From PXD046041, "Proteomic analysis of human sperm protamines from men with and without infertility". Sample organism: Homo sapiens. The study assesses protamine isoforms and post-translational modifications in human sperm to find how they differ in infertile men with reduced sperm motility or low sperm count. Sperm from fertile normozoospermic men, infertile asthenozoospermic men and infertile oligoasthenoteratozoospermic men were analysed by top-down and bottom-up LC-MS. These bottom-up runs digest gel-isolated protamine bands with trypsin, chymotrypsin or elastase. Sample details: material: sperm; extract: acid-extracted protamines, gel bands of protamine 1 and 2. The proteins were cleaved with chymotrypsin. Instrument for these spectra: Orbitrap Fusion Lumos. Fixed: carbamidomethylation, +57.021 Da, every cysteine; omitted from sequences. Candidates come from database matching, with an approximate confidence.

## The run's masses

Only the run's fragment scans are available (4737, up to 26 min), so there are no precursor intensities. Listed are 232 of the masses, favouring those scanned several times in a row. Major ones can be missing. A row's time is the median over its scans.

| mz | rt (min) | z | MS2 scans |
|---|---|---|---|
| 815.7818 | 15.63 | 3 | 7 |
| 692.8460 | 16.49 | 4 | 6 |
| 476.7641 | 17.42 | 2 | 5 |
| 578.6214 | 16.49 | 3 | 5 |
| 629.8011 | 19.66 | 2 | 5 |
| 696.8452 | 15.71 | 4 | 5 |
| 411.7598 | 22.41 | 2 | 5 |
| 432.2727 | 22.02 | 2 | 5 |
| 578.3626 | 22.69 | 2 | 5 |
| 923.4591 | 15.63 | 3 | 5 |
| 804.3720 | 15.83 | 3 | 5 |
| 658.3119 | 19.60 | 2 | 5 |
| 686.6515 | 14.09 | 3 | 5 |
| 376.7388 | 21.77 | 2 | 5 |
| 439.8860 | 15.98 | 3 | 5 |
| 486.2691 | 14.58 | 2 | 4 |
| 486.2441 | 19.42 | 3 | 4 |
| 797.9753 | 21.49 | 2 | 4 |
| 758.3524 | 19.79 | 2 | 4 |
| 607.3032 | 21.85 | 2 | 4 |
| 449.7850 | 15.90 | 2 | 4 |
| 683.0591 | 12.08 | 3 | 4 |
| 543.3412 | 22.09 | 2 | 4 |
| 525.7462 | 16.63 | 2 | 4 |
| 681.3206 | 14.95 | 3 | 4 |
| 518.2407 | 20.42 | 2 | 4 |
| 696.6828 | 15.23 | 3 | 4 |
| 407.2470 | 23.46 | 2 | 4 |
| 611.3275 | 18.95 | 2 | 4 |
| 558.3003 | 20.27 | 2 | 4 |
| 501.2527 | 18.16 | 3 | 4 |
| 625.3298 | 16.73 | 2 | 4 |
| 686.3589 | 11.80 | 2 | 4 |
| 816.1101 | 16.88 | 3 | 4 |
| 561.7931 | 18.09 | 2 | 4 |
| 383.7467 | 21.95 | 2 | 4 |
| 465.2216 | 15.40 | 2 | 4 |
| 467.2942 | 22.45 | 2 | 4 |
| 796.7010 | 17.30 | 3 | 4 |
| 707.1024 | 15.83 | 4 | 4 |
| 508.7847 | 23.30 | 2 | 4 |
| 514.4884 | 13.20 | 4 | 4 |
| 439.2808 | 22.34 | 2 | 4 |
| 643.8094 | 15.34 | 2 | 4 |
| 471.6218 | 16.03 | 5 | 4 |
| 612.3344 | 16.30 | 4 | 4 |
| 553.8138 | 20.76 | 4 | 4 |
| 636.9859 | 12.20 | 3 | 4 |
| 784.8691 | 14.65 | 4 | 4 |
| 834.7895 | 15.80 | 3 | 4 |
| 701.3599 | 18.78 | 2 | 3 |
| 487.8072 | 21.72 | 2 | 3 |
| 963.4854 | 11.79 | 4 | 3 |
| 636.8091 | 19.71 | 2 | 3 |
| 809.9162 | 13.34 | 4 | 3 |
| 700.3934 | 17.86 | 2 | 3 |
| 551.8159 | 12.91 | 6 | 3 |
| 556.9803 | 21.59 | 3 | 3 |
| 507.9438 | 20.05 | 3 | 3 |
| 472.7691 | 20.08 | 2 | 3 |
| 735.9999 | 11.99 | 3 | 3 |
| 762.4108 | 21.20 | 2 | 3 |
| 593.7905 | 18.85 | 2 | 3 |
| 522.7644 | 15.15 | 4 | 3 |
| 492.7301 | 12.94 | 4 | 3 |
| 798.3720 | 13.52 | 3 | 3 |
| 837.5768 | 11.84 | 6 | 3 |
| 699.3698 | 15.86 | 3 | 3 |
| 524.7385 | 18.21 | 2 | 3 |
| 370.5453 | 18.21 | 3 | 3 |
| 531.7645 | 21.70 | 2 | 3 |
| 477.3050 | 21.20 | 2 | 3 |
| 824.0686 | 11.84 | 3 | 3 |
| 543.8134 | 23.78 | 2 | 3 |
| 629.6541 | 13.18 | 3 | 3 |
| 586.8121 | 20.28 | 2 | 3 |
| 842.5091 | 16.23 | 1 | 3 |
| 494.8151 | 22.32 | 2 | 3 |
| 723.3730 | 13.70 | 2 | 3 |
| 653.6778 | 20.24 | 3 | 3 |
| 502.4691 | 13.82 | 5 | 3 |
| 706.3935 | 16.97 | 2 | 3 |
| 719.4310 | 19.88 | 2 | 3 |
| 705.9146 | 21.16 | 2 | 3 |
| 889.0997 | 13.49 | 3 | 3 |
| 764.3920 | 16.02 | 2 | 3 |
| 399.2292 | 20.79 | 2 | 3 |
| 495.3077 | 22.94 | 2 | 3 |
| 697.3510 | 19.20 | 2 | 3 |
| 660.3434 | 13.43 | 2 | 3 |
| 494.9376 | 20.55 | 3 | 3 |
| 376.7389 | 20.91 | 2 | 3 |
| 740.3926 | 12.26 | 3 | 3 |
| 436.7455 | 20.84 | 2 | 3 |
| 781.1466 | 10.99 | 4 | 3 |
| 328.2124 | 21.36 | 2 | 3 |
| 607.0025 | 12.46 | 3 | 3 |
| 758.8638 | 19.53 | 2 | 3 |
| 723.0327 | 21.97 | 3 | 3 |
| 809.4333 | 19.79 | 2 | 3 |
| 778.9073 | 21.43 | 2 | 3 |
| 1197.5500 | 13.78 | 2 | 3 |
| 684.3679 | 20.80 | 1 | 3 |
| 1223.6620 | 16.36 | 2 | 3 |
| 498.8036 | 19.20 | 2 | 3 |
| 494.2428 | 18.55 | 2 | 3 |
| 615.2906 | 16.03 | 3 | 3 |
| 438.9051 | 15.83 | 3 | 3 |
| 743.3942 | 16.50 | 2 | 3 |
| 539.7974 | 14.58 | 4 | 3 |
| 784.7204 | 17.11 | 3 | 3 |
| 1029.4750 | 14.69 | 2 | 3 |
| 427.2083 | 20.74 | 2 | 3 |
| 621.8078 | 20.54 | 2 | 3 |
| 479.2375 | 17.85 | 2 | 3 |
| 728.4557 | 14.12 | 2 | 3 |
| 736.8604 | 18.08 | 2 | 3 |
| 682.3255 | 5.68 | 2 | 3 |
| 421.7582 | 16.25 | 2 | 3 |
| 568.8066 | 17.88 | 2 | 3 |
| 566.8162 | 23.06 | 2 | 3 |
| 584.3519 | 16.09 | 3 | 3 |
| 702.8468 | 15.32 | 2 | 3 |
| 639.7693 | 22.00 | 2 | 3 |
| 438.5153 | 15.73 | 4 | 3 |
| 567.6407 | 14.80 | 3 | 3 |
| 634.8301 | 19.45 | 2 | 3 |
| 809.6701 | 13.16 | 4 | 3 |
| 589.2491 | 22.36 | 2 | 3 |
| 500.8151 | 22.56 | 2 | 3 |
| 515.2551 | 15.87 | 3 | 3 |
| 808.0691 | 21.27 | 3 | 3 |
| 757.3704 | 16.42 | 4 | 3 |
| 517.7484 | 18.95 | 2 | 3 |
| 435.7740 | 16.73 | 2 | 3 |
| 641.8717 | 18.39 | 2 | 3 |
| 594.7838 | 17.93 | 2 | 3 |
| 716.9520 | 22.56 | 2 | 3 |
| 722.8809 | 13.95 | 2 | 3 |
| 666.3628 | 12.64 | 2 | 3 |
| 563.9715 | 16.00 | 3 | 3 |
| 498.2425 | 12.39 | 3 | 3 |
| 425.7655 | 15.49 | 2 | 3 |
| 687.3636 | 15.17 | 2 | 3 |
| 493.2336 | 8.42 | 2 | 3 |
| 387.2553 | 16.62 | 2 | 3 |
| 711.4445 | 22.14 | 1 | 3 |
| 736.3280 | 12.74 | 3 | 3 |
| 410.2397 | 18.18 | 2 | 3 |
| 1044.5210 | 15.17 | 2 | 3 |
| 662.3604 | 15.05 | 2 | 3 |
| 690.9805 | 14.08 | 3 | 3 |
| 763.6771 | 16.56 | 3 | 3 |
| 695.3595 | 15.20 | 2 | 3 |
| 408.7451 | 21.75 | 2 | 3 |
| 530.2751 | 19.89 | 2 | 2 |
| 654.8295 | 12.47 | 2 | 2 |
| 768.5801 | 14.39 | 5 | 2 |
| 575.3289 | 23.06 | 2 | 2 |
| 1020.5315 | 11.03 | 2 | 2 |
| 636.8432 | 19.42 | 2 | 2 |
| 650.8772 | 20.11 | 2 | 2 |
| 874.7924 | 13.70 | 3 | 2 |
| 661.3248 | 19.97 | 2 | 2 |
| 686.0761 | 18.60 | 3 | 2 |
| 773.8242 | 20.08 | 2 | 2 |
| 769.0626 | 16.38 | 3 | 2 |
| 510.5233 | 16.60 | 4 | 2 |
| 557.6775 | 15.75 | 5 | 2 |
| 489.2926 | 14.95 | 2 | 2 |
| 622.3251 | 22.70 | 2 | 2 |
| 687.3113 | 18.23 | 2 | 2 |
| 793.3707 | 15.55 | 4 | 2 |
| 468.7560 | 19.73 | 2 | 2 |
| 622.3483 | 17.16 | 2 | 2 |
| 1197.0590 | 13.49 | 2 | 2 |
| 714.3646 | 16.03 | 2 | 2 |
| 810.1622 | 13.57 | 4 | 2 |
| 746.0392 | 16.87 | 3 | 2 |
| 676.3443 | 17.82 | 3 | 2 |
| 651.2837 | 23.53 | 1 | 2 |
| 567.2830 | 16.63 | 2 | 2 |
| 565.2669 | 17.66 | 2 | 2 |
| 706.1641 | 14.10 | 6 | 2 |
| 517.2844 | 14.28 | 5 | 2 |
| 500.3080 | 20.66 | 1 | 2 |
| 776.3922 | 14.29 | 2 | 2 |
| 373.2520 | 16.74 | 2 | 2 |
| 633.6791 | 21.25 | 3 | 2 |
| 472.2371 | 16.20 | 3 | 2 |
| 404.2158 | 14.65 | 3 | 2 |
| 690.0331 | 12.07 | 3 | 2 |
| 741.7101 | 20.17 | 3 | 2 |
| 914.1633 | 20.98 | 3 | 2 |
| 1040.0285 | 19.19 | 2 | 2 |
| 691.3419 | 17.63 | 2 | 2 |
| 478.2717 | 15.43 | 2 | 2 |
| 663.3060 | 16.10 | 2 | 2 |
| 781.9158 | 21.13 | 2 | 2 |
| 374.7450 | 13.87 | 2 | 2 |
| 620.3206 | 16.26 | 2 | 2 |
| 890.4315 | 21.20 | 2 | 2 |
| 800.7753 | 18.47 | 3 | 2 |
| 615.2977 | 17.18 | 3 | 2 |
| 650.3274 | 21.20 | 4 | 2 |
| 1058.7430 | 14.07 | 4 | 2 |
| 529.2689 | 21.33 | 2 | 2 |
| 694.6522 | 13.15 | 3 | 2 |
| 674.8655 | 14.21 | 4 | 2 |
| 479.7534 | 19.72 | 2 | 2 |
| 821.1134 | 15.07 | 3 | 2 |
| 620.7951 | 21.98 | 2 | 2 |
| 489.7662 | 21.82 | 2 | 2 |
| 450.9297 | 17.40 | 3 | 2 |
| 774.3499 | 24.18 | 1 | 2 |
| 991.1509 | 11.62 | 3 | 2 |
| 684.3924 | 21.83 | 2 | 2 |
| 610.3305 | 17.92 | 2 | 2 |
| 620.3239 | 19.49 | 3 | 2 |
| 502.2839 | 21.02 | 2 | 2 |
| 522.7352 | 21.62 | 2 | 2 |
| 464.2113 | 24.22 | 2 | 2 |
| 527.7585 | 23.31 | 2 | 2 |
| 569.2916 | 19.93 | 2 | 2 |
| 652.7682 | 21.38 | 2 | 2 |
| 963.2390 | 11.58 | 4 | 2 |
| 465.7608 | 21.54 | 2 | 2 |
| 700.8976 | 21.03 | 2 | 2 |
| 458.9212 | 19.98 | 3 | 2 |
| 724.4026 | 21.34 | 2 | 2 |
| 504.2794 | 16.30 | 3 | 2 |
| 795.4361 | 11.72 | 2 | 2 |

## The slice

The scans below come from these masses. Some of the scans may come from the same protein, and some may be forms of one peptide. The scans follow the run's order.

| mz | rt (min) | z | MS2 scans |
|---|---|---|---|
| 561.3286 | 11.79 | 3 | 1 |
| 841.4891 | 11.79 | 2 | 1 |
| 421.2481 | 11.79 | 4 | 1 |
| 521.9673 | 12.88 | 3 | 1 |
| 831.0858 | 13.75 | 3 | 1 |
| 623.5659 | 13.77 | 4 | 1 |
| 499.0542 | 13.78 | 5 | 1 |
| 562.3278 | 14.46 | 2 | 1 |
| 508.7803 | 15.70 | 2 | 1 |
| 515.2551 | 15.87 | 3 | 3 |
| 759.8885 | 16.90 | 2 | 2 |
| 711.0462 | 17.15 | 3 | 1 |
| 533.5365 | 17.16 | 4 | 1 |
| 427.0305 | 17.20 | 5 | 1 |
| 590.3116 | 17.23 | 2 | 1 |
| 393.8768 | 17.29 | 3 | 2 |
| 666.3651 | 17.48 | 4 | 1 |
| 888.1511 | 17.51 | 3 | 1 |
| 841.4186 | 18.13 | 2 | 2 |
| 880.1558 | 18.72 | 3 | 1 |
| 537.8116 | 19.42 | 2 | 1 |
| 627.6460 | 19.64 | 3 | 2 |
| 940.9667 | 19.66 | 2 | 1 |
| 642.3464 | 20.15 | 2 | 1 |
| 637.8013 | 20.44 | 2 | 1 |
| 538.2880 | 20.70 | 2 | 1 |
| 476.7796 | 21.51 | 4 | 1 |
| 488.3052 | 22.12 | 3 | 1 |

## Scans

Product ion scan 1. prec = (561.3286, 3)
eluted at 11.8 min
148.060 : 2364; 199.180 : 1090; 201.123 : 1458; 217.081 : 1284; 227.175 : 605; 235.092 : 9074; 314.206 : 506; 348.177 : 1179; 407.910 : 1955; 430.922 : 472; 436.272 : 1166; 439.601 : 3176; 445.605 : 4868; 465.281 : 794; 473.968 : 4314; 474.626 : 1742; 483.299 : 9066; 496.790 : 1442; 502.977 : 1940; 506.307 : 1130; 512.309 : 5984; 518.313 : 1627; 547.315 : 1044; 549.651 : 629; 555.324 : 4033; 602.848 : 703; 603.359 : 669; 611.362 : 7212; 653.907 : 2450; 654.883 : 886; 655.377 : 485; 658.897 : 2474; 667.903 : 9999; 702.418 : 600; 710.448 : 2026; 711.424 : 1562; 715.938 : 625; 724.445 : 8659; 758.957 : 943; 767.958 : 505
Assigned peaks: b11^2+ = 667.903, y2 = 235.092, b12^2+ = 724.445, b10^2+ = 611.362, parent-18^3+ = 555.324, b11-18^2+ = 658.897, y1 = 148.060, internal-IS = 201.123, b8^2+ = 496.790, y2-18 = 217.081, y3 = 348.177, internal-II-28 = 199.180, b9^2+ = 547.315, b13-18^2+ = 758.957, b10-17^2+ = 602.848, b12-17^2+ = 715.938, internal-II = 227.175, b5^2+ = 314.206, b13^2+ = 767.958
Sequences that fit:
  RVKSREVHTKIISE, 99%
Protein: Myosin-1 (MYH1, P12882)

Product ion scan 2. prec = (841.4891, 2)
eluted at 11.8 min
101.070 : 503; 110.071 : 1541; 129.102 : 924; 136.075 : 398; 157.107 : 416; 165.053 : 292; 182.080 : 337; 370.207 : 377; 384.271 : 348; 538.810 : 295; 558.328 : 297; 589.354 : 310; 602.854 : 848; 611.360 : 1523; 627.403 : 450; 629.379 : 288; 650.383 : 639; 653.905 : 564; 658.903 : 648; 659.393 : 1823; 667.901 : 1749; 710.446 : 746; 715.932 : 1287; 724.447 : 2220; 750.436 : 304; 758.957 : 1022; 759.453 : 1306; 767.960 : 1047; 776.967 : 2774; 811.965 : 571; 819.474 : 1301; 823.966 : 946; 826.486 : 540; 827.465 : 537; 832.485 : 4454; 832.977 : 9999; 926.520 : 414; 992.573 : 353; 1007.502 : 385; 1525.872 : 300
Same neutral mass as scan 1, at another charge and at about the same time. The peaks in common include that scan's b10^2+, b11^2+, b12^2+ and b13^2+.
Assigned peaks: parent-17^2+ = 832.977, parent-18^2+ = 832.485, b12^2+ = 724.447, b11-17^2+ = 659.393, b11^2+ = 667.901, imm. H = 110.071, b10^2+ = 611.360, b13-17^2+ = 759.453, b12-17^2+ = 715.932, b13^2+ = 767.960, b13-18^2+ = 758.957, b10-17^2+ = 602.854, b11-18^2+ = 658.903, y7 = 827.465, b5 = 627.403, y8 = 926.520, b8 = 992.573, b3 = 384.271, y5 = 589.354, y13 = 1525.872
Sequences that fit:
  RVKSREVHTKIISE, 99%
Protein: Myosin-1 (MYH1, P12882)

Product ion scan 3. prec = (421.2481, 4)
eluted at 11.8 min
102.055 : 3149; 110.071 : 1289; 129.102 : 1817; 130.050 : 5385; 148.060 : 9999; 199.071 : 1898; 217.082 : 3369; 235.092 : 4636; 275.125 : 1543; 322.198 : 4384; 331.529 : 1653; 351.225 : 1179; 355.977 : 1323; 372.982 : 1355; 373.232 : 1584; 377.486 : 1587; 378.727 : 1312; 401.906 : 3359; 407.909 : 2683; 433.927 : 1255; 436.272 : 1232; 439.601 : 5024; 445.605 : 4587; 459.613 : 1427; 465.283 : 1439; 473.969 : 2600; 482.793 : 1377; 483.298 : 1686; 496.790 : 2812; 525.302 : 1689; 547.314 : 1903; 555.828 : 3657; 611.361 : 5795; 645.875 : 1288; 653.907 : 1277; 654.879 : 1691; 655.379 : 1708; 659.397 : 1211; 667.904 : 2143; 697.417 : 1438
Same neutral mass as scan 1, in a different charge state and at about the same time. The peaks in common include scan 1's b8^2+, b9^2+, b10^2+, b11^2+, y1 and y2.
Assigned peaks: y1 = 148.060, b10^2+ = 611.361, y1-18 = 130.050, y2 = 235.092, b11^3+ = 445.605, y2-18 = 217.082, imm. E = 102.055, b8^2+ = 496.790, b10^3+ = 407.909, b11^2+ = 667.904, b9^2+ = 547.314, b12^3+ = 483.298, b8^3+ = 331.529, b6^2+ = 378.727, imm. H = 110.071
Sequences that fit:
  RVKSREVHTKIISE, 99%
Protein: Myosin-1 (MYH1, P12882)

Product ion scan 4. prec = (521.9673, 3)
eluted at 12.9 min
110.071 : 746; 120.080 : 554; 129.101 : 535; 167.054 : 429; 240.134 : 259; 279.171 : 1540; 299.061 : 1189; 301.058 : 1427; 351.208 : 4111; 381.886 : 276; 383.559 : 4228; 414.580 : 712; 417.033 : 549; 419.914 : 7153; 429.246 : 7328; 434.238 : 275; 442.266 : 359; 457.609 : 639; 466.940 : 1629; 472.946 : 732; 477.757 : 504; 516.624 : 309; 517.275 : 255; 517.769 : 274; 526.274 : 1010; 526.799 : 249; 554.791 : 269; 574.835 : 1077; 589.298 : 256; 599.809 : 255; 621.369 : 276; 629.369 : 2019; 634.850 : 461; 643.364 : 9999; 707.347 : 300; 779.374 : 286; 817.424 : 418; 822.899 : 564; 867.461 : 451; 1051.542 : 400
Assigned peaks: b11^2+ = 643.364, y2 = 279.171, b10^2+ = 574.835, imm. H = 110.071, imm. F = 120.080, b11-17^2+ = 634.850, b7^2+ = 442.266
Sequences that fit:
  RGKKRQEAPPHIF, 60%
Protein: Myosin-1 (MYH1, P12882) (or a close relative), if the peptide is right

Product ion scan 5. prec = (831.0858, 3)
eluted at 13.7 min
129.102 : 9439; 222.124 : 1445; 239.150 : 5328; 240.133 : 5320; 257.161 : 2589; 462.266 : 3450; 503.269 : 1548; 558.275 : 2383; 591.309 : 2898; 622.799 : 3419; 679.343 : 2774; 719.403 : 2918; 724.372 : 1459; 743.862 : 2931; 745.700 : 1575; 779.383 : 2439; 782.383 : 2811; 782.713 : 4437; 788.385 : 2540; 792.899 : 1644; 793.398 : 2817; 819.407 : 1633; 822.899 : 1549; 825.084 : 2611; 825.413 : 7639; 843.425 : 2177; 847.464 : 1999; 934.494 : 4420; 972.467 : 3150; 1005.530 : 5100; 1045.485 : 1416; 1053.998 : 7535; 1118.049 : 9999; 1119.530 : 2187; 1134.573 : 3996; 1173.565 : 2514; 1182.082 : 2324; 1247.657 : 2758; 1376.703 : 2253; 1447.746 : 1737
Assigned peaks: b2-18 = 239.150, b2-17 = 240.133, y9 = 1005.530, y8 = 934.494, y10 = 1134.573, y4 = 462.266, y17^2+ = 972.467, y6 = 719.403, y5 = 591.309, y14^2+ 13C = 793.398, y11 = 1247.657, b2 = 257.161, y12 = 1376.703, y15^2+ = 843.425, y7 = 847.464, y13 = 1447.746, y14^2+ = 792.899, y9^2+ = 503.269, y13^2+ = 724.372
Sequences that fit:
  KQKCEETHAELEASQKESRSL via the M+3 peak, 90%
Protein: Myosin-1 (MYH1, P12882)

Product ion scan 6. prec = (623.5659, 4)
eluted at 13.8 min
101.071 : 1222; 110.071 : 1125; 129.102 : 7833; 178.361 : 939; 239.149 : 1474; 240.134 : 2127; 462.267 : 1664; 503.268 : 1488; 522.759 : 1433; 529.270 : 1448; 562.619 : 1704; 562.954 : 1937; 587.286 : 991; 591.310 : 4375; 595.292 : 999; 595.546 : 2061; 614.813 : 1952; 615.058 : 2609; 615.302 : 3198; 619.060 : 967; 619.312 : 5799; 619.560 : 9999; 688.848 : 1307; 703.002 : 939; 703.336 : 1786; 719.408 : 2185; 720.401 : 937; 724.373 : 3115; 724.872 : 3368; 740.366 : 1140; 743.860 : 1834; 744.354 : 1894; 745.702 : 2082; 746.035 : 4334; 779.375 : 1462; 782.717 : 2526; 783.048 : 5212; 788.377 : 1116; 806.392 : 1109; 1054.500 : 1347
Assigned peaks: y5 = 591.310, y13^2+ 13C = 724.872, y13^2+ = 724.373, y6 = 719.408, b2-17 = 240.134, y15^3+ 13C = 562.954, y15^3+ = 562.619, y4 = 462.267, y9^2+ = 503.268, b2-18 = 239.149, y12^2+ = 688.848, imm. Q = 101.071, imm. H = 110.071
Sequences that fit:
  KQKCEETHAELEASQKESRSL via the M+3 peak, 90%
Protein: Myosin-1 (MYH1, P12882)

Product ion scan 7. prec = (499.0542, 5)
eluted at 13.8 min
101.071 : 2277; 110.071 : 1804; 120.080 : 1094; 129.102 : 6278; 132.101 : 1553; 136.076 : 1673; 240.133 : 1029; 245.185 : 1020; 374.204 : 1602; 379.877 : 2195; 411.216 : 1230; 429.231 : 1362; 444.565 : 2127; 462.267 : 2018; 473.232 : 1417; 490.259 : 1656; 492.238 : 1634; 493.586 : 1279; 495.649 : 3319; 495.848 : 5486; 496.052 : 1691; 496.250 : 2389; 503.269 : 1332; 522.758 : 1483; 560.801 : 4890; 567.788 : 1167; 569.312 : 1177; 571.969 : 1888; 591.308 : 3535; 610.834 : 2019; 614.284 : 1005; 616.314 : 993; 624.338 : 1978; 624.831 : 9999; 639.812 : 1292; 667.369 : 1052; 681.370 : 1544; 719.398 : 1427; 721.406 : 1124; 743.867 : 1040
Assigned peaks: y5 = 591.308, imm. Q = 101.071, y4 = 462.267, y11^2+ = 624.338, imm. H = 110.071, y1 = 132.101, y6 = 719.398, y9^2+ = 503.269, y10^2+ = 567.788, b2-18^2+ = 120.080, b2-17 = 240.133
Sequences that fit:
  KQKCEETHAELEASQKESRSL via the M+3 peak, 90%
Protein: Myosin-1 (MYH1, P12882)

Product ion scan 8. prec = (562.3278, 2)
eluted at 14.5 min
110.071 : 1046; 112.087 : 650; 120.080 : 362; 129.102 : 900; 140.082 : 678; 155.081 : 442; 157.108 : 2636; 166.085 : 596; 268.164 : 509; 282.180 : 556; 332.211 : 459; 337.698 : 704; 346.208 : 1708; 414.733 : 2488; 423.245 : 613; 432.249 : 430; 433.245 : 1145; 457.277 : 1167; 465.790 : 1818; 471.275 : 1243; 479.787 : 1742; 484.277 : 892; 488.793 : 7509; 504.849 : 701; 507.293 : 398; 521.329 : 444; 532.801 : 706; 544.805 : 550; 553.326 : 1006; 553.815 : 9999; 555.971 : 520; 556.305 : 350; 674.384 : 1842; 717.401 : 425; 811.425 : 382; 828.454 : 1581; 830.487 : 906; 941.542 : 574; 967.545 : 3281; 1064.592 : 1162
Assigned peaks: parent-17^2+ = 553.815, y8 = 967.545, b7-17^2+ = 414.733, b5-17 = 674.384, b8^2+ = 479.787, b5^2+ = 346.208, b7-17 = 828.454, b8-17^2+ = 471.275, y4 = 433.245, imm. H = 110.071, parent-18^2+ = 553.326, y7 = 830.487, y8^2+ = 484.277, b5-17^2+ = 337.698, imm. R-17 = 112.087, b7^2+ = 423.245, y1 = 166.085, b8-17 = 941.542, b4^2+ = 282.180, internal-PGI = 268.164, internal-PG = 155.081, y6 = 717.401, imm. F = 120.080
Sequences that fit:
  RHLRQPGIF, 99%
Protein: PIK3R3 upstream open reading frame protein (P3R3URF, A0A087WWA1)

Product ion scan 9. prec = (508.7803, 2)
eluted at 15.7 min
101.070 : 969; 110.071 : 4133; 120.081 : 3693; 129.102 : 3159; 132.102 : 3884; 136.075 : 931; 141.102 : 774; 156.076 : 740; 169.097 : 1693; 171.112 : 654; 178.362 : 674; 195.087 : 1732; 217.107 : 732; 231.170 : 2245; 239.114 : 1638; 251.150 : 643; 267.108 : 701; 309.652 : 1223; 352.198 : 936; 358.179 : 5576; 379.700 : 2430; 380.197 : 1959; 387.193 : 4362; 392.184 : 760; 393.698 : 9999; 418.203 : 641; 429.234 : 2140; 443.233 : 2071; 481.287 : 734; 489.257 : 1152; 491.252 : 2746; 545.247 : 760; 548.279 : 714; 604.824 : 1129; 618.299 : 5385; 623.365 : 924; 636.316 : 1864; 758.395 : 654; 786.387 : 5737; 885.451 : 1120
Assigned peaks: b7^2+ = 393.698, b7 = 786.387, b6^2+ = 358.179, b5 = 618.299, imm. H = 110.071, y1 = 132.102, y2 = 231.170, b8^2+ = 443.233, internal-PA = 169.097, b2 = 239.114, b5^2+ = 309.652, b4 = 489.257, b8 = 885.451, b3 = 352.198, internal-PA-28 = 141.102, internal-HE = 267.108, internal-AV = 171.112, a7 = 758.395, internal-HL = 251.150
Sequences that fit:
  THLHEPAVL, 99%
Protein: Myosin-1 (MYH1, P12882) (or a close relative)

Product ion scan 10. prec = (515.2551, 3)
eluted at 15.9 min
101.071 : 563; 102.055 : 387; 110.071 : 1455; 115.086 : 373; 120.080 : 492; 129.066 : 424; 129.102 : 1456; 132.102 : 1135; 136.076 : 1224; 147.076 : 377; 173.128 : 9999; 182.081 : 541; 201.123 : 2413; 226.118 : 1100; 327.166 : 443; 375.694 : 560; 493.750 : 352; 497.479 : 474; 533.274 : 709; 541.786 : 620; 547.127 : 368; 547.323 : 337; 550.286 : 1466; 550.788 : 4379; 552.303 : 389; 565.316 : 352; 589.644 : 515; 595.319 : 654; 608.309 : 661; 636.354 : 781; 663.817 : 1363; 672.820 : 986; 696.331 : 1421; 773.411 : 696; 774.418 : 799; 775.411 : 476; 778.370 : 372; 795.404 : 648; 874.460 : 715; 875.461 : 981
Assigned peaks: a2 = 173.128, b2 = 201.123, y9^2+ = 550.286, imm. H = 110.071, y11-17^2+ = 663.817, imm. Y = 136.076, internal-PQ = 226.118, y5 = 636.354, y7 = 874.460, y6 = 773.411, y9-17^2+ = 541.786, imm. Q = 101.071, y1 = 182.081, internal-PQT = 327.166, imm. E = 102.055, y4 = 565.316
Sequences that fit:
  SLEDPQTHANRIY, 99%
Protein: Heat shock protein HSP 90-alpha (HSP90AA1, P07900)

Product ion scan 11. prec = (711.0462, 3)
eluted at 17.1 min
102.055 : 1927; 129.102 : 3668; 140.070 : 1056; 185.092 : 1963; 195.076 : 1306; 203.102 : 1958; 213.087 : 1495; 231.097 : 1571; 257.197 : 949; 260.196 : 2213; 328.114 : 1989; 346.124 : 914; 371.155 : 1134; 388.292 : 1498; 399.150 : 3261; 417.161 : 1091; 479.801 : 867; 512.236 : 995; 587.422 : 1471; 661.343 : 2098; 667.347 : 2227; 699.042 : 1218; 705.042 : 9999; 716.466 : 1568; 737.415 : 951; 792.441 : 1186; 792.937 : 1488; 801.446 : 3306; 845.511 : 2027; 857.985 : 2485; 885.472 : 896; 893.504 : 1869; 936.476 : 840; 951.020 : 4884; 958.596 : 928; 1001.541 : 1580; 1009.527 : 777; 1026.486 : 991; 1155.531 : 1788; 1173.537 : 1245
Assigned peaks: parent-18^3+ = 705.042, y16^2+ = 951.020, y13^2+ = 801.446, b4-18 = 399.150, y14^2+ = 857.985, y2 = 260.196, y7 = 845.511, b3-18 = 328.114, a2 = 203.102, a1 = 102.055, y15^2+ = 893.504, b10-18 = 1155.531, y17^2+ = 1001.541, b2 = 231.097, y6 = 716.466, y3 = 388.292, b2-18 = 213.087, y13-17^2+ = 792.937, y5 = 587.422, b10 = 1173.537, y13-18^2+ = 792.441, b4 = 417.161, b5-18 = 512.236, b9-18 = 1026.486, y12^2+ = 737.415, internal-KK = 257.197, y8 = 958.596, b3 = 346.124, y8^2+ = 479.801, b16^2+ = 936.476
Sequences that fit:
  ETDAIQRTEELEEAKKKL, 99%
Protein: Myosin-1 (MYH1, P12882) (or a close relative)

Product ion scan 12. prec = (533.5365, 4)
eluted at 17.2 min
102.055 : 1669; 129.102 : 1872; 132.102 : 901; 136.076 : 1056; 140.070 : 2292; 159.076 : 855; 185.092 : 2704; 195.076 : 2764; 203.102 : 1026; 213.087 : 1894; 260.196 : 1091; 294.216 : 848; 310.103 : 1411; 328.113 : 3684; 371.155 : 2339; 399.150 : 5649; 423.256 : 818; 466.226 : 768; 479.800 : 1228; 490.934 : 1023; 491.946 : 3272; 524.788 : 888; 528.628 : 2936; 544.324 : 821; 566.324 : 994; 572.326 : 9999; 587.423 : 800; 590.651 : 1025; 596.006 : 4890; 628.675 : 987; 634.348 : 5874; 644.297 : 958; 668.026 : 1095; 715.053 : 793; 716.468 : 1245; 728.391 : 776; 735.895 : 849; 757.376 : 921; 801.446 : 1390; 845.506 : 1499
Same neutral mass as scan 11, at another charge and at about the same time. Shared peaks include scan 11's y2, y5, y6, y7, y8^2+ and y13^2+.
Assigned peaks: y14^3+ = 572.326, y16^3+ = 634.348, b4-18 = 399.150, y15^3+ = 596.006, b3-18 = 328.113, y12^3+ = 491.946, b2-18 = 213.087, a1 = 102.055, y7 = 845.506, y13^2+ = 801.446, y6 = 716.468, y8^2+ = 479.800, y17^3+ = 668.026, y2 = 260.196, a2 = 203.102, y1 = 132.102, y5^2+ = 294.216, y9^2+ = 544.324, y7^2+ = 423.256, y5 = 587.423
Sequences that fit:
  ETDAIQRTEELEEAKKKL, 99%
Protein: Myosin-1 (MYH1, P12882) (or a close relative)

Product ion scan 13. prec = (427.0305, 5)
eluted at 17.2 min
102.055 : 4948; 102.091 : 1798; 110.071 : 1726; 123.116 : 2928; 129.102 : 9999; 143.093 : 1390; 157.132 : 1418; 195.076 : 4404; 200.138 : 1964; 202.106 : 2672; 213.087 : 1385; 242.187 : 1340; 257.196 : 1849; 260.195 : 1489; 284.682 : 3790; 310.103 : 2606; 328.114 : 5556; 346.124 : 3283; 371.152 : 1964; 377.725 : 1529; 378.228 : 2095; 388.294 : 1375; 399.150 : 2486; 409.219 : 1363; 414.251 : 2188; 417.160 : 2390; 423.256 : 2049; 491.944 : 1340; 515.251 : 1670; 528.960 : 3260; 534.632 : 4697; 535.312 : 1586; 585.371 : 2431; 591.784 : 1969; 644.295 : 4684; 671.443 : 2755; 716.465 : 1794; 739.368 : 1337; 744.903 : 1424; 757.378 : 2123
Same neutral mass as scan 11, at another charge and at about the same time. The peaks in common include scan 11's b3, b4, y2, y3 and y6.
Assigned peaks: b3-18 = 328.114, a1 = 102.055, y13^3+ = 534.632, b3 = 346.124, b4-18 = 399.150, b4 = 417.160, y7-18^2+ = 414.251, y7^2+ = 423.256, y6 = 716.465, y9-18^2+ = 535.312, y2 = 260.195, b2-18 = 213.087, y3 = 388.294, y2-18 = 242.187, y12^3+ = 491.944
Sequences that fit:
  ETDAIQRTEELEEAKKKL, 90%
Protein: Myosin-1 (MYH1, P12882) (or a close relative)

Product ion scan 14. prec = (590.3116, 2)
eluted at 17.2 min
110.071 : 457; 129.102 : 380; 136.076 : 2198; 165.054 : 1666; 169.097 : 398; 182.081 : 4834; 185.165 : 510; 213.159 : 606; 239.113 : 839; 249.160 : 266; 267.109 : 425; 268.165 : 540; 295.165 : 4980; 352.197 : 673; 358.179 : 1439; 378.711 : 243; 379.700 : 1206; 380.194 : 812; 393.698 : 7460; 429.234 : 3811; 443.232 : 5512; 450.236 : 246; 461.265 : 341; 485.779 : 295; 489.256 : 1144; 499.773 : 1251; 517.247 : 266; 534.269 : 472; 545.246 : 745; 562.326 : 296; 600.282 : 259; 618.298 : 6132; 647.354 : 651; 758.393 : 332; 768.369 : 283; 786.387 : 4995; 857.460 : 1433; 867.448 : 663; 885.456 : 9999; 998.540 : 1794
Against scan 9, the neutral mass is about 163.06 Da heavier. Recurring here: that scan's b3, b4, b5, b6^2+, b7, b7^2+, b8 and b8^2+. Moved by the same mass: scan 9's y1 to 295.165 (y2 here).
Assigned peaks: b8 = 885.456, b7^2+ = 393.698, b5 = 618.298, b8^2+ = 443.232, b7 = 786.387, y2 = 295.165, y1 = 182.081, imm. Y = 136.076, b9 = 998.540, b6^2+ = 358.179, a8 = 857.460, b9^2+ = 499.773, b4 = 489.256, b2 = 239.113, internal-LHE = 380.194, b3 = 352.197, b8-18 = 867.448, internal-VL = 213.159, internal-PAV = 268.165, internal-VL-28 = 185.165, imm. H = 110.071, internal-HE = 267.109, internal-PA = 169.097, a4 = 461.265, a7 = 758.393, y5 = 562.326, internal-HLHE = 517.247, b5-18 = 600.282
Sequences that fit:
  THLHEPAVLY, 99%
Protein: Myosin-1 (MYH1, P12882) (or a close relative)

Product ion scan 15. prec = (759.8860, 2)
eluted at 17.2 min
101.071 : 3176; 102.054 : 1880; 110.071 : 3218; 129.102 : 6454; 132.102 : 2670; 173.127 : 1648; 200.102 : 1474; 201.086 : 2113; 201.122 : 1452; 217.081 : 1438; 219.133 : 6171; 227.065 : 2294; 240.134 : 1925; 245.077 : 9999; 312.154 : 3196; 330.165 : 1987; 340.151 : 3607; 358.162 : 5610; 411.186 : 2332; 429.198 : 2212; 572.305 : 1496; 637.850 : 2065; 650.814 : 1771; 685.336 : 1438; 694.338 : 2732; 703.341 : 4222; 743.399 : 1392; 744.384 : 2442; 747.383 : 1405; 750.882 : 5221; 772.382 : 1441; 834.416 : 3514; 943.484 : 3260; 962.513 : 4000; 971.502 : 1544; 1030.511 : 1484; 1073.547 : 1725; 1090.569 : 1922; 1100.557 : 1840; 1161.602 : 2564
Assigned peaks: b2 = 245.077, y2 = 219.133, b3 = 358.162, parent-18^2+ = 750.882, y9 = 962.513, b3-18 = 340.151, y8 = 834.416, imm. Q = 101.071, b13^2+ = 694.338, y1 = 132.102, y11 = 1161.602, a7 = 744.384, b4-18 = 411.186, b2-18 = 227.065, b4 = 429.198, internal-AE = 201.086, y12^2+ = 637.850, a3 = 330.165, y10 = 1090.569, a1 = 102.054, b10 = 1100.557, b12^2+ = 650.814, y10-17 = 1073.547, b9 = 971.502, y11-18^2+ = 572.305, internal-AQ = 200.102, y2-18 = 201.122, b7 = 772.382, a2 = 217.081, b13-18^2+ = 685.336, y7 = 747.383
Sequences that fit:
  EDIAQKSKAEAESL, 99%
Protein: Keratin, type II cytoskeletal 1 (KRT1, P04264) (or a close relative), a common contaminant

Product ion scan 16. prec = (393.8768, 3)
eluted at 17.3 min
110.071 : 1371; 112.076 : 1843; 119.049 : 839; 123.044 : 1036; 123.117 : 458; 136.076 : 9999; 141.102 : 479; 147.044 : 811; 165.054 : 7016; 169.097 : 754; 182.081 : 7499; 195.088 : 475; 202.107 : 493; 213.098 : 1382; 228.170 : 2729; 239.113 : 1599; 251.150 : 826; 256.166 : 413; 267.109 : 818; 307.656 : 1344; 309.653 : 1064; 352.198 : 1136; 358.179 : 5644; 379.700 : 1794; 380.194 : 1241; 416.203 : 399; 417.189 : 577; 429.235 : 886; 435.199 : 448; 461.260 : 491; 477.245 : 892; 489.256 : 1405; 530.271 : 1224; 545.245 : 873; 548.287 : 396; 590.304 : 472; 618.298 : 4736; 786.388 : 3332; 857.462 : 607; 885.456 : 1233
The same neutral mass as scan 14, at another charge and at about the same time. Recurring here: scan 14's b2, b3, b4, b5, b6^2+, b7, b8 and y1.
Assigned peaks: imm. Y = 136.076, y1 = 182.081, b6^2+ = 358.179, b5 = 618.298, b7 = 786.388, b2 = 239.113, b4 = 489.256, imm. H = 110.071, internal-LHE = 380.194, b8 = 885.456, b3 = 352.198, b5^2+ = 309.653, internal-LHEP = 477.245, internal-HL = 251.150, internal-HE = 267.109, internal-PA = 169.097, a8 = 857.462, a4 = 461.260, internal-PA-28 = 141.102, a5 = 590.304, internal-HEPA = 435.199
Sequences that fit:
  THLHEPAVLY, 99%
Protein: Myosin-1 (MYH1, P12882) (or a close relative)

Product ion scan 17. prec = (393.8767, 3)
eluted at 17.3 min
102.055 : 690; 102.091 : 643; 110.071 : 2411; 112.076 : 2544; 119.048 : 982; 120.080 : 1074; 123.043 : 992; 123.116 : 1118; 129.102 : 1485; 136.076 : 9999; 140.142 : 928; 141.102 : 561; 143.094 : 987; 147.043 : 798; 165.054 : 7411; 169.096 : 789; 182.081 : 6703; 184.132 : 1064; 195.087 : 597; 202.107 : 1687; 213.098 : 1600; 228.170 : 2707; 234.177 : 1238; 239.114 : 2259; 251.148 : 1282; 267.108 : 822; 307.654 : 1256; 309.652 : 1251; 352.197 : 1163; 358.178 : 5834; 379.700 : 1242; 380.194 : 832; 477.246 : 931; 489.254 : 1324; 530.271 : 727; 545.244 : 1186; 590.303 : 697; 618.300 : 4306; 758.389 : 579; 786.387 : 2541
Same precursor as scan 16 and at about the same time. Recurring here: that scan's b2, b3, b4, b5, b5^2+, b6^2+, b7 and y1.
Assigned peaks: imm. Y = 136.076, y1 = 182.081, b6^2+ = 358.178, b5 = 618.300, b7 = 786.387, imm. H = 110.071, b2 = 239.114, b4 = 489.254, internal-HL = 251.148, b5^2+ = 309.652, b3 = 352.197, internal-LHEP = 477.246, internal-LHE = 380.194, internal-HE = 267.108, internal-PA = 169.096, a5 = 590.303, imm. E = 102.055, a7 = 758.389, internal-PA-28 = 141.102
Sequences that fit:
  THLHEPAVLY, 99%
Protein: Myosin-1 (MYH1, P12882) (or a close relative)

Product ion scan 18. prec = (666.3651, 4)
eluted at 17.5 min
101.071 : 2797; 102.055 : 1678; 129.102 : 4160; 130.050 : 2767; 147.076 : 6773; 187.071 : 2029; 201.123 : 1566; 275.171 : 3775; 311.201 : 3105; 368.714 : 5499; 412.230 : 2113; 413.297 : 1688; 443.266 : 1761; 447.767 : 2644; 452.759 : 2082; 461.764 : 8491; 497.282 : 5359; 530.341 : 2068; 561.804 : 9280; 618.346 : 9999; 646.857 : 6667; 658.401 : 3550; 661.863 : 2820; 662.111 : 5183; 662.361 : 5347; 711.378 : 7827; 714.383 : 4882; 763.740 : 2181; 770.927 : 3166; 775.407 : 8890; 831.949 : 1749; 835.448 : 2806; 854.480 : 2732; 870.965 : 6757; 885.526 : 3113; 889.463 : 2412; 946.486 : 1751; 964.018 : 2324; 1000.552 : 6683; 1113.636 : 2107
Assigned peaks: b11^2+ = 618.346, b10^2+ = 561.804, b14^2+ = 775.407, b8^2+ = 461.764, b13^2+ = 711.378, y1 = 147.076, y15^2+ = 870.965, y8 = 1000.552, b12^2+ = 646.857, b6^2+ = 368.714, b9^2+ = 497.282, parent-17^4+ 13C = 662.361, parent-17^4+ = 662.111, y12^2+ = 714.383, y2 = 275.171, y5 = 658.401, y13^2+ = 770.927, y7 = 885.526, b5^2+ = 311.201, parent-18^4+ = 661.863, y14^2+ = 835.448, imm. Q = 101.071, y1-17 = 130.050, b16^2+ = 889.463, y17^2+ = 964.018, b20^3+ = 763.740, b7^2+ = 412.230, y9 = 1113.636, b8-18^2+ = 452.759, y4 = 530.341, internal-AD = 187.071, y7^2+ = 443.266, b17^2+ = 946.486, b15^2+ = 831.949, b3 = 413.297, imm. E = 102.055
Sequences that fit:
  RKKHADSVAELGEQIDNLQRVKQ, 99%
Protein: Myosin-1 (MYH1, P12882) (or a close relative)

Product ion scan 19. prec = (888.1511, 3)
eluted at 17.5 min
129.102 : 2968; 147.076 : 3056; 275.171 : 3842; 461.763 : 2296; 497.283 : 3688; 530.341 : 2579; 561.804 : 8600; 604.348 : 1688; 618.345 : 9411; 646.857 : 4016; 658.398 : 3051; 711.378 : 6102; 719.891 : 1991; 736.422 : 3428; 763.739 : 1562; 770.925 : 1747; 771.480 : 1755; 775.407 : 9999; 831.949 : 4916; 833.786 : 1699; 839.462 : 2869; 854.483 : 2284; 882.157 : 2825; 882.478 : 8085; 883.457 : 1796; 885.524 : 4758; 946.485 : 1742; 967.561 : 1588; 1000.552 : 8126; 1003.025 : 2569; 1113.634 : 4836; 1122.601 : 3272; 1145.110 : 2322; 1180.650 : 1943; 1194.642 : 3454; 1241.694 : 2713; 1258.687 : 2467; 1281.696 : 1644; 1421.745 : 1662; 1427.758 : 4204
The same neutral mass as scan 18, at another charge and at about the same time. Recurring here: scan 18's y1, y2, y4, y5, y7, y8, y9 and y13^2+.
Assigned peaks: b14^2+ = 775.407, b11^2+ = 618.345, b10^2+ = 561.804, y8 = 1000.552, parent-17^3+ = 882.478, b13^2+ = 711.378, b15^2+ = 831.949, y9 = 1113.634, y7 = 885.524, y12 = 1427.758, b12^2+ = 646.857, y2 = 275.171, b9^2+ = 497.283, b21^2+ = 1194.642, b6 = 736.422, b10 = 1122.601, y1 = 147.076, y5 = 658.398, y10 = 1241.694, y4 = 530.341, b18^2+ = 1003.025, b22^2+ = 1258.687, b20^2+ = 1145.110, b8^2+ = 461.763, y6 = 771.480, y13^2+ = 770.925, b17^2+ = 946.485, b13 = 1421.745
Sequences that fit:
  RKKHADSVAELGEQIDNLQRVKQ, 98%
Protein: Myosin-1 (MYH1, P12882) (or a close relative)

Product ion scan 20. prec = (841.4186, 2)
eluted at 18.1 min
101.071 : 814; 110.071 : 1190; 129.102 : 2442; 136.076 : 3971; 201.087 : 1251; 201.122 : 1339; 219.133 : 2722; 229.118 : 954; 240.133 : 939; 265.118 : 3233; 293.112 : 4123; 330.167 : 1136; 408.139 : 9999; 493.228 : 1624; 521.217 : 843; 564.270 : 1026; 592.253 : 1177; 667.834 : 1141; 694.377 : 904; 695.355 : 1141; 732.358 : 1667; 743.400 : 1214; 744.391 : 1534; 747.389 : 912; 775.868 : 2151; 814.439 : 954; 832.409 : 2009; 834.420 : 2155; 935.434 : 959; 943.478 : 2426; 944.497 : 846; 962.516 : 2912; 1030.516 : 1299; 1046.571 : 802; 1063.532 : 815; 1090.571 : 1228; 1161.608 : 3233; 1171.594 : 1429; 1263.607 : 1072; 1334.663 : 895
Against scan 15, this peptide measures about 163.07 Da heavier. The peaks in common include scan 15's y2, y7, y8, y9, y10 and y11. Moved by the same mass: that scan's b2 to 408.139 (b3 here), b3 to 521.217 (b4 here), b4 to 592.253 (b5 here), b7 to 935.434 (b8 here), b10 to 1263.607 (b11 here).
Assigned peaks: b3 = 408.139, b2 = 293.112, imm. Y = 136.076, a2 = 265.118, y11 = 1161.608, y9 = 962.516, y2 = 219.133, y8 = 834.420, b14^2+ = 775.868, parent-18^2+ = 832.409, b13^2+ = 732.358, a4 = 493.228, y2-18 = 201.122, internal-AE = 201.087, y10 = 1090.571, b5 = 592.253, b12^2+ = 667.834, y13^2+ = 695.355, y3-18 = 330.167, b11 = 1263.607, b8 = 935.434, internal-DI = 229.118, y7 = 747.389, b12 = 1334.663, y9-18 = 944.497, b4 = 521.217, b9 = 1063.532, imm. Q = 101.071
Sequences that fit:
  YEDIAQKSKAEAESL, 99%
Protein: Keratin, type II cytoskeletal 1 (KRT1, P04264) (or a close relative), a common contaminant

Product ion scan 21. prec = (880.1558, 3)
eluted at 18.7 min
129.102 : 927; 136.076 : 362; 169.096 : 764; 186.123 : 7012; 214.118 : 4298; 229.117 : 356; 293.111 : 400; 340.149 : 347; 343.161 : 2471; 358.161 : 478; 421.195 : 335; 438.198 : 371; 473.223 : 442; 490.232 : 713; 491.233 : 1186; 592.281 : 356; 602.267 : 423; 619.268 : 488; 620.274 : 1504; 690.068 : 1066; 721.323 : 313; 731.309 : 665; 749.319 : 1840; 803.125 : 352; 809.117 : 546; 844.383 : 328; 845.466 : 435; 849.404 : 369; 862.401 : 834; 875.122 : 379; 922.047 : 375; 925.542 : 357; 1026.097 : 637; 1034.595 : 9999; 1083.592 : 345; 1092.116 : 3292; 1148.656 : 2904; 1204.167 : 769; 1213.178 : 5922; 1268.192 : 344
Assigned peaks: y17^2+ = 1034.595, a2 = 186.123, y20^2+ = 1213.178, b2 = 214.118, y18^2+ = 1092.116, y19^2+ = 1148.656, b3 = 343.161, y20-18^2+ = 1204.167, y17-17^2+ = 1026.097, y20^3+ = 809.117, internal-EID = 358.161, internal-VE = 229.117, internal-EID-18 = 340.149, y18-17^2+ = 1083.592
Sequences that fit:
  NVEIDPEIQKVKSREREQIKSL, 60%
Protein: Keratin, type II cytoskeletal 1 (KRT1, P04264) (or a close relative), a common contaminant, if the peptide is right

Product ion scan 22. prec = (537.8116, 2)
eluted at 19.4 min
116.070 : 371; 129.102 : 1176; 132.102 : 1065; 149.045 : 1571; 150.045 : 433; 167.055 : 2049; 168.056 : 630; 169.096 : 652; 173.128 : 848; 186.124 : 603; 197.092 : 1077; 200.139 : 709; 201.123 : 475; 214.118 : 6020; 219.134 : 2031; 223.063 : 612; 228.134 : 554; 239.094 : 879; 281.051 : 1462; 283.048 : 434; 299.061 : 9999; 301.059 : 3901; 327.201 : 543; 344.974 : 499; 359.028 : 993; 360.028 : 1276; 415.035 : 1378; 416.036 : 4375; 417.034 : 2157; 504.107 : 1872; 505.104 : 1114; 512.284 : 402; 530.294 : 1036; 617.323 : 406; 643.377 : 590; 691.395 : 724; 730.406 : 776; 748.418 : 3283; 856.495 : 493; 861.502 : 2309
Assigned peaks: b2 = 214.118, y8 = 748.418, y9 = 861.502, y2 = 219.134, b2-17 = 197.092, y1 = 132.102, y8-18 = 730.406, y7 = 691.395, a2 = 186.124, internal-LGG = 228.134, b3 = 327.201, b9 = 856.495, y2-18 = 201.123
Sequences that fit:
  VNLGGSKSISI, 99%
Protein: Keratin, type II cytoskeletal 1 (KRT1, P04264) (or a close relative), a common contaminant

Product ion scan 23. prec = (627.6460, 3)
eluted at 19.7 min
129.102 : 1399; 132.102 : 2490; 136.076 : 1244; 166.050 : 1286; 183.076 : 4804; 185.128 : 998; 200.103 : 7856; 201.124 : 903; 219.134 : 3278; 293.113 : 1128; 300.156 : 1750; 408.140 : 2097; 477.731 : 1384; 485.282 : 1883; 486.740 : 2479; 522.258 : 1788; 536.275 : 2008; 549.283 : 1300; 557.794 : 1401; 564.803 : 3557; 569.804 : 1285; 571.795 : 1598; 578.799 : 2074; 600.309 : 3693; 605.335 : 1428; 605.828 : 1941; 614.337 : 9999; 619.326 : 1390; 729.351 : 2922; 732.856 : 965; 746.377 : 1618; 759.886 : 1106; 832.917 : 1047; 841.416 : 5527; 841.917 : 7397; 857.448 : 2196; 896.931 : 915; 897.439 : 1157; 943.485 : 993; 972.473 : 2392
Assigned peaks: b2 = 200.103, y15^2+ 13C = 841.917, y15^2+ = 841.416, b2-17 = 183.076, y2 = 219.134, y1 = 132.102, internal-YED = 408.140, internal-DIA = 300.156, imm. Y = 136.076, y16-17^2+ 13C = 897.439, y14^2+ = 759.886, y16-17^2+ = 896.931, y2-18 = 201.124
Sequences that fit:
  AQYEDIAQKSKAEAESL, 90%
Protein: Keratin, type II cytoskeletal 1 (KRT1, P04264) (or a close relative), a common contaminant

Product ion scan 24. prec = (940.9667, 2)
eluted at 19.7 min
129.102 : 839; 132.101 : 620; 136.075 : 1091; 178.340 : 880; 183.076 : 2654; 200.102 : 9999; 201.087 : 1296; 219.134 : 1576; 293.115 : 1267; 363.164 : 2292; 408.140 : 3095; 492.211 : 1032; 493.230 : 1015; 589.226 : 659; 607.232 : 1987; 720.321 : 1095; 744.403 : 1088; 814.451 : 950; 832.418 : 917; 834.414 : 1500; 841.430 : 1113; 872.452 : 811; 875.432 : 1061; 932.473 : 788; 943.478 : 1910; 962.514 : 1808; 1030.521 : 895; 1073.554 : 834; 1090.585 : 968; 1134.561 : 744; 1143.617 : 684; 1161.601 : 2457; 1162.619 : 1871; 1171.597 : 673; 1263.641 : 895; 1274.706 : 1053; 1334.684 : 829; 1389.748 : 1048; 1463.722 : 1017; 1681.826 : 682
Same neutral mass as scan 23, at another charge and at about the same time. Shared peaks include that scan's b2, y1, y2 and y15^2+.
Assigned peaks: b2 = 200.102, internal-YED = 408.140, b2-17 = 183.076, y11 = 1161.601, b3 = 363.164, b5 = 607.232, y9 = 962.514, y2 = 219.134, y8 = 834.414, internal-AE = 201.087, internal-YE = 293.115, y15^2+ = 841.430, b6 = 720.321, imm. Y = 136.075, b16^2+ = 875.432, y12 = 1274.706, y13 = 1389.748, b4 = 492.211, y10 = 1090.585, y15-18^2+ = 832.418, y10-17 = 1073.554, b10 = 1134.561, y11-18 = 1143.617, y15 = 1681.826, b5-18 = 589.226, y1 = 132.101
Sequences that fit:
  AQYEDIAQKSKAEAESL, 99%
Protein: Keratin, type II cytoskeletal 1 (KRT1, P04264) (or a close relative), a common contaminant

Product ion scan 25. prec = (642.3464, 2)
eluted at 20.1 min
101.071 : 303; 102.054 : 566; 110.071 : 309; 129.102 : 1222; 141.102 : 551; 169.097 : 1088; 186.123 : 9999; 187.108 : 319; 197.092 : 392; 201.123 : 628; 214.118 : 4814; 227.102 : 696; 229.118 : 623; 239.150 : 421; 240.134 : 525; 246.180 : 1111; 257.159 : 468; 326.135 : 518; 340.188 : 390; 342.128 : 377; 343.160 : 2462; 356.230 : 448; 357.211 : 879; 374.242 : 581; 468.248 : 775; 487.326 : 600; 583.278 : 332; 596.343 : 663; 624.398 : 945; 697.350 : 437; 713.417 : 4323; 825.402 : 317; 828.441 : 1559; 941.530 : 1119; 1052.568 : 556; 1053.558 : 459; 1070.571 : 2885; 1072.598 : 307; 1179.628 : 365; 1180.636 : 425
Assigned peaks: a2 = 186.123, b2 = 214.118, y6 = 713.417, y9 = 1070.571, b3 = 343.160, y7 = 828.441, y8 = 941.530, y2 = 246.180, y6^2+ = 357.211, internal-PE = 227.102, internal-PEIQK = 596.343, internal-VE-28 = 201.123, internal-VE = 229.118, y4 = 487.326, y3 = 374.242, imm. E = 102.054, y9-18 = 1052.568, b3-17 = 326.135, internal-QK = 257.159, y9-17 = 1053.558, y3-18 = 356.230, b2-17 = 197.092, internal-PEI = 340.188, internal-DPE = 342.128, imm. Q = 101.071
Sequences that fit:
  NVEIDPEIQKV, 98%
Protein: Keratin, type II cytoskeletal 1 (KRT1, P04264) (or a close relative), a common contaminant

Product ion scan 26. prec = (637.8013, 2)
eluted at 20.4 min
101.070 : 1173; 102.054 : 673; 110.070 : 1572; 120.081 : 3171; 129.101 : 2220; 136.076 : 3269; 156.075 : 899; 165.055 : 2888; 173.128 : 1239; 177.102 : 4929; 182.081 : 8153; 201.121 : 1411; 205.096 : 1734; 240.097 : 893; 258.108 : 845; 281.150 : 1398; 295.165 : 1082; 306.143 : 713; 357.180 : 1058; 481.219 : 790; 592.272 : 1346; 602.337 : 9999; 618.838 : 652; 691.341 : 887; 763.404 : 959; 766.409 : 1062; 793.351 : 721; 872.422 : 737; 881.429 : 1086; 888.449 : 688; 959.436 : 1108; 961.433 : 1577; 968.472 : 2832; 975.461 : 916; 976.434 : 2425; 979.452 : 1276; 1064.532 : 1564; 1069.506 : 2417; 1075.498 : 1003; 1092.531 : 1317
Assigned peaks: y1 = 182.081, a2 = 177.102, imm. Y = 136.076, imm. F = 120.081, y8 = 968.472, y9 = 1069.506, b2 = 205.096, b9-18 = 961.433, a10 = 1064.532, internal-SI = 201.121, b10 = 1092.531, b9 = 979.452, internal-SI-28 = 173.128, y7 = 881.429, y2 = 295.165, y6 = 766.409, b10-17 = 1075.498, b9-18^2+ = 481.219, b7 = 793.351, b3 = 306.143, imm. E = 102.054
Sequences that fit:
  GFTSDERVSIY via the M+1 peak, 90%
Protein: Myosin-1 (MYH1, P12882)

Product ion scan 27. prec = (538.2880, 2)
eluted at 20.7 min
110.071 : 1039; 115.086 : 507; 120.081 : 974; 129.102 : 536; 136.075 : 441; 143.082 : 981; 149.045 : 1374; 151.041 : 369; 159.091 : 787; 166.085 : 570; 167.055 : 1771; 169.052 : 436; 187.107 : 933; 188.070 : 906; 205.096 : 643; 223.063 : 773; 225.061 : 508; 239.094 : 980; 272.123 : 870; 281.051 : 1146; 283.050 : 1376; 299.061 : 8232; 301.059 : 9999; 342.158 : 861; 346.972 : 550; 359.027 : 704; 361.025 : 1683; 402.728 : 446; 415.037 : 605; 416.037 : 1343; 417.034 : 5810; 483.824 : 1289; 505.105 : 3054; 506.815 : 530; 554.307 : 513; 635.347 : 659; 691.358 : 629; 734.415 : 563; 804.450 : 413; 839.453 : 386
Assigned peaks: imm. H = 110.071, b2 = 143.082, b3 = 272.123, y2 = 342.158, imm. W = 159.091, b6 = 635.347, y1 = 205.096, y5 = 691.358, b7 = 734.415, y4 = 554.307, a2 = 115.086, y6^2+ = 402.728, y6 = 804.450
Sequences that fit:
  AAELHLVHW, 99%
Protein: Carbonic anhydrase 3 (CA3, P07451) (or a close relative)

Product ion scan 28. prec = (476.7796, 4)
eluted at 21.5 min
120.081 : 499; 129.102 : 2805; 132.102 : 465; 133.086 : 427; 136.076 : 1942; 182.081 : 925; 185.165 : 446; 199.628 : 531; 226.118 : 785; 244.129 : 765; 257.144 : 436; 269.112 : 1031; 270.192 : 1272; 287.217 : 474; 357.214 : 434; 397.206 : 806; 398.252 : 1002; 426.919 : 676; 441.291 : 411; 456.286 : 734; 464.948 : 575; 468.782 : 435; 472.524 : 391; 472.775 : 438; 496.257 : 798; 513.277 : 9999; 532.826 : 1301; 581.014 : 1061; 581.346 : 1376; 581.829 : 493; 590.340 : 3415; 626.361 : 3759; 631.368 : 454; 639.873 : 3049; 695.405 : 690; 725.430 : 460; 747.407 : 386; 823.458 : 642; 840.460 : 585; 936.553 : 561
Assigned peaks: b4 = 513.277, b5 = 626.361, y10^2+ = 590.340, y11^2+ = 639.873, imm. Y = 136.076, y9^2+ = 532.826, b2 = 270.192, y2 = 269.112, b3 = 398.252, y1 = 182.081, y3 = 397.206, b4-17 = 496.257, internal-DK = 244.129, y6 = 695.405, y11^3+ = 426.919, y7 = 823.458, b7 = 840.460, y8 = 936.553, b3^2+ = 199.628, y10-17^2+ = 581.829, b6 = 725.430, y11-17^2+ = 631.368, parent-17^4+ 13C = 472.775, b4^2+ = 257.144, y8^2+ = 468.782, internal-DKL = 357.214, parent-17^4+ = 472.524
Sequences that fit:
  RLQDLVDKLQAKVKSY, 99%
Protein: Myosin-1 (MYH1, P12882) (or a close relative)

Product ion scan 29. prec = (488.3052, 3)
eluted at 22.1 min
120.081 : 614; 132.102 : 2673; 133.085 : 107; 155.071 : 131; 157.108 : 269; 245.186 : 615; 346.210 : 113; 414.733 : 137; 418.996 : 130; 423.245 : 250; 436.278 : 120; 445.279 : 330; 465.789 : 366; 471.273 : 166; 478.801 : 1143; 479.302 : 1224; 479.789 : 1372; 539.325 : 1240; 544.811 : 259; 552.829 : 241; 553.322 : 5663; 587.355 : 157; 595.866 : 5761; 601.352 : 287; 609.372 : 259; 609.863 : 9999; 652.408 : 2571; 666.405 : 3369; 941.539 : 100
Relative to scan 8, this peptide measures about 339.25 Da heavier. The peaks in common include scan 8's b5^2+, b7^2+ and b8^2+.
Assigned peaks: b10^2+ = 609.863, b9^2+ = 553.322, b11^2+ = 666.405, y1 = 132.102, b8^2+ = 479.789, y2 = 245.186, imm. F = 120.081, b10-17^2+ = 601.352, b9-17^2+ = 544.811, b7^2+ = 423.245, b8-17^2+ = 471.273, b7-17^2+ = 414.733, b5^2+ = 346.210, b8-17 = 941.539
Sequences that fit:
  RHLRQPGIFLIL, 99%
Protein: PIK3R3 upstream open reading frame protein (P3R3URF, A0A087WWA1)

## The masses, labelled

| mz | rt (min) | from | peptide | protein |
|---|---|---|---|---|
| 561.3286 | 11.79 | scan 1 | RVKSREVHTKIISE | MYH1 |
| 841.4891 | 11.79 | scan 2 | RVKSREVHTKIISE | MYH1 |
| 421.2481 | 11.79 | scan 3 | RVKSREVHTKIISE | MYH1 |
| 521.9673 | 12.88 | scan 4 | RGKKRQEAPPHIF (uncertain) | MYH1 (or a close relative), if the peptide is right |
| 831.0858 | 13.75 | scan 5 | KQKCEETHAELEASQKESRSL via the M+3 peak | MYH1 |
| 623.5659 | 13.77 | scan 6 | KQKCEETHAELEASQKESRSL via the M+3 peak | MYH1 |
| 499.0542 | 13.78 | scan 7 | KQKCEETHAELEASQKESRSL via the M+3 peak | MYH1 |
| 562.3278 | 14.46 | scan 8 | RHLRQPGIF | P3R3URF |
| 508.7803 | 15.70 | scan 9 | THLHEPAVL | MYH1 (or a close relative) |
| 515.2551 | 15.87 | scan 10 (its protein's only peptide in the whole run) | SLEDPQTHANRIY | HSP90AA1 (rests on one peptide) |
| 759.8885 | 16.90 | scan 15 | EDIAQKSKAEAESL | KRT1 (or a close relative), a contaminant |
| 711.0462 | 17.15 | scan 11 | ETDAIQRTEELEEAKKKL | MYH1 (or a close relative) |
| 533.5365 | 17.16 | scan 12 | ETDAIQRTEELEEAKKKL | MYH1 (or a close relative) |
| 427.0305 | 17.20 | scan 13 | ETDAIQRTEELEEAKKKL | MYH1 (or a close relative) |
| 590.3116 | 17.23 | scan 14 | THLHEPAVLY | MYH1 (or a close relative) |
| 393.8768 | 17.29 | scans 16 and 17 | THLHEPAVLY | MYH1 (or a close relative) |
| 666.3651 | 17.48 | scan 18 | RKKHADSVAELGEQIDNLQRVKQ | MYH1 (or a close relative) |
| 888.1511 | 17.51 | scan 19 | RKKHADSVAELGEQIDNLQRVKQ | MYH1 (or a close relative) |
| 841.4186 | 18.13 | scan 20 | YEDIAQKSKAEAESL | KRT1 (or a close relative), a contaminant |
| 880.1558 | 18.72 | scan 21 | NVEIDPEIQKVKSREREQIKSL (uncertain) | KRT1 (or a close relative), a contaminant, if the peptide is right |
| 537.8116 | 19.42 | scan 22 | VNLGGSKSISI | KRT1 (or a close relative), a contaminant |
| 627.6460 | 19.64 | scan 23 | AQYEDIAQKSKAEAESL | KRT1 (or a close relative), a contaminant |
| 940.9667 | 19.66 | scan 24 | AQYEDIAQKSKAEAESL | KRT1 (or a close relative), a contaminant |
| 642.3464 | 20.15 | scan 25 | NVEIDPEIQKV | KRT1 (or a close relative), a contaminant |
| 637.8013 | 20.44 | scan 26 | GFTSDERVSIY via the M+1 peak | MYH1 |
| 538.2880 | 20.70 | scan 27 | AAELHLVHW | CA3 (or a close relative) |
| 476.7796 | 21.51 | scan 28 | RLQDLVDKLQAKVKSY | MYH1 (or a close relative) |
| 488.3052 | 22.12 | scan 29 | RHLRQPGIFLIL | P3R3URF |

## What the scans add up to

- Scans 1, 2, 3, 5, 6, 7, 9, 11, 12, 13, 14, 16, 17, 18, 19, 26 and 28: 8 peptides of Myosin-1 (MYH1, P12882). These scans cover residues 95-104, 343-353, 1197-1219, 1380-1397, 1461-1481, 1867-1882 and 1925-1938 of its 1939 residues. 5 of the peptides could also come from a close relative. Scan 4 may belong here too.
- Scans 8 and 29: 2 peptides of PIK3R3 upstream open reading frame protein (P3R3URF, A0A087WWA1). These scans cover residues 84-95 of its 95 residues.
- Scans 15, 20, 22, 23, 24 and 25: 5 peptides of Keratin, type II cytoskeletal 1 (KRT1, P04264), a common contaminant. These scans cover residues 68-78, 166-176 and 356-372 of its 644 residues. 1 of the peptides could also come from a close relative. Scan 21 may belong here too.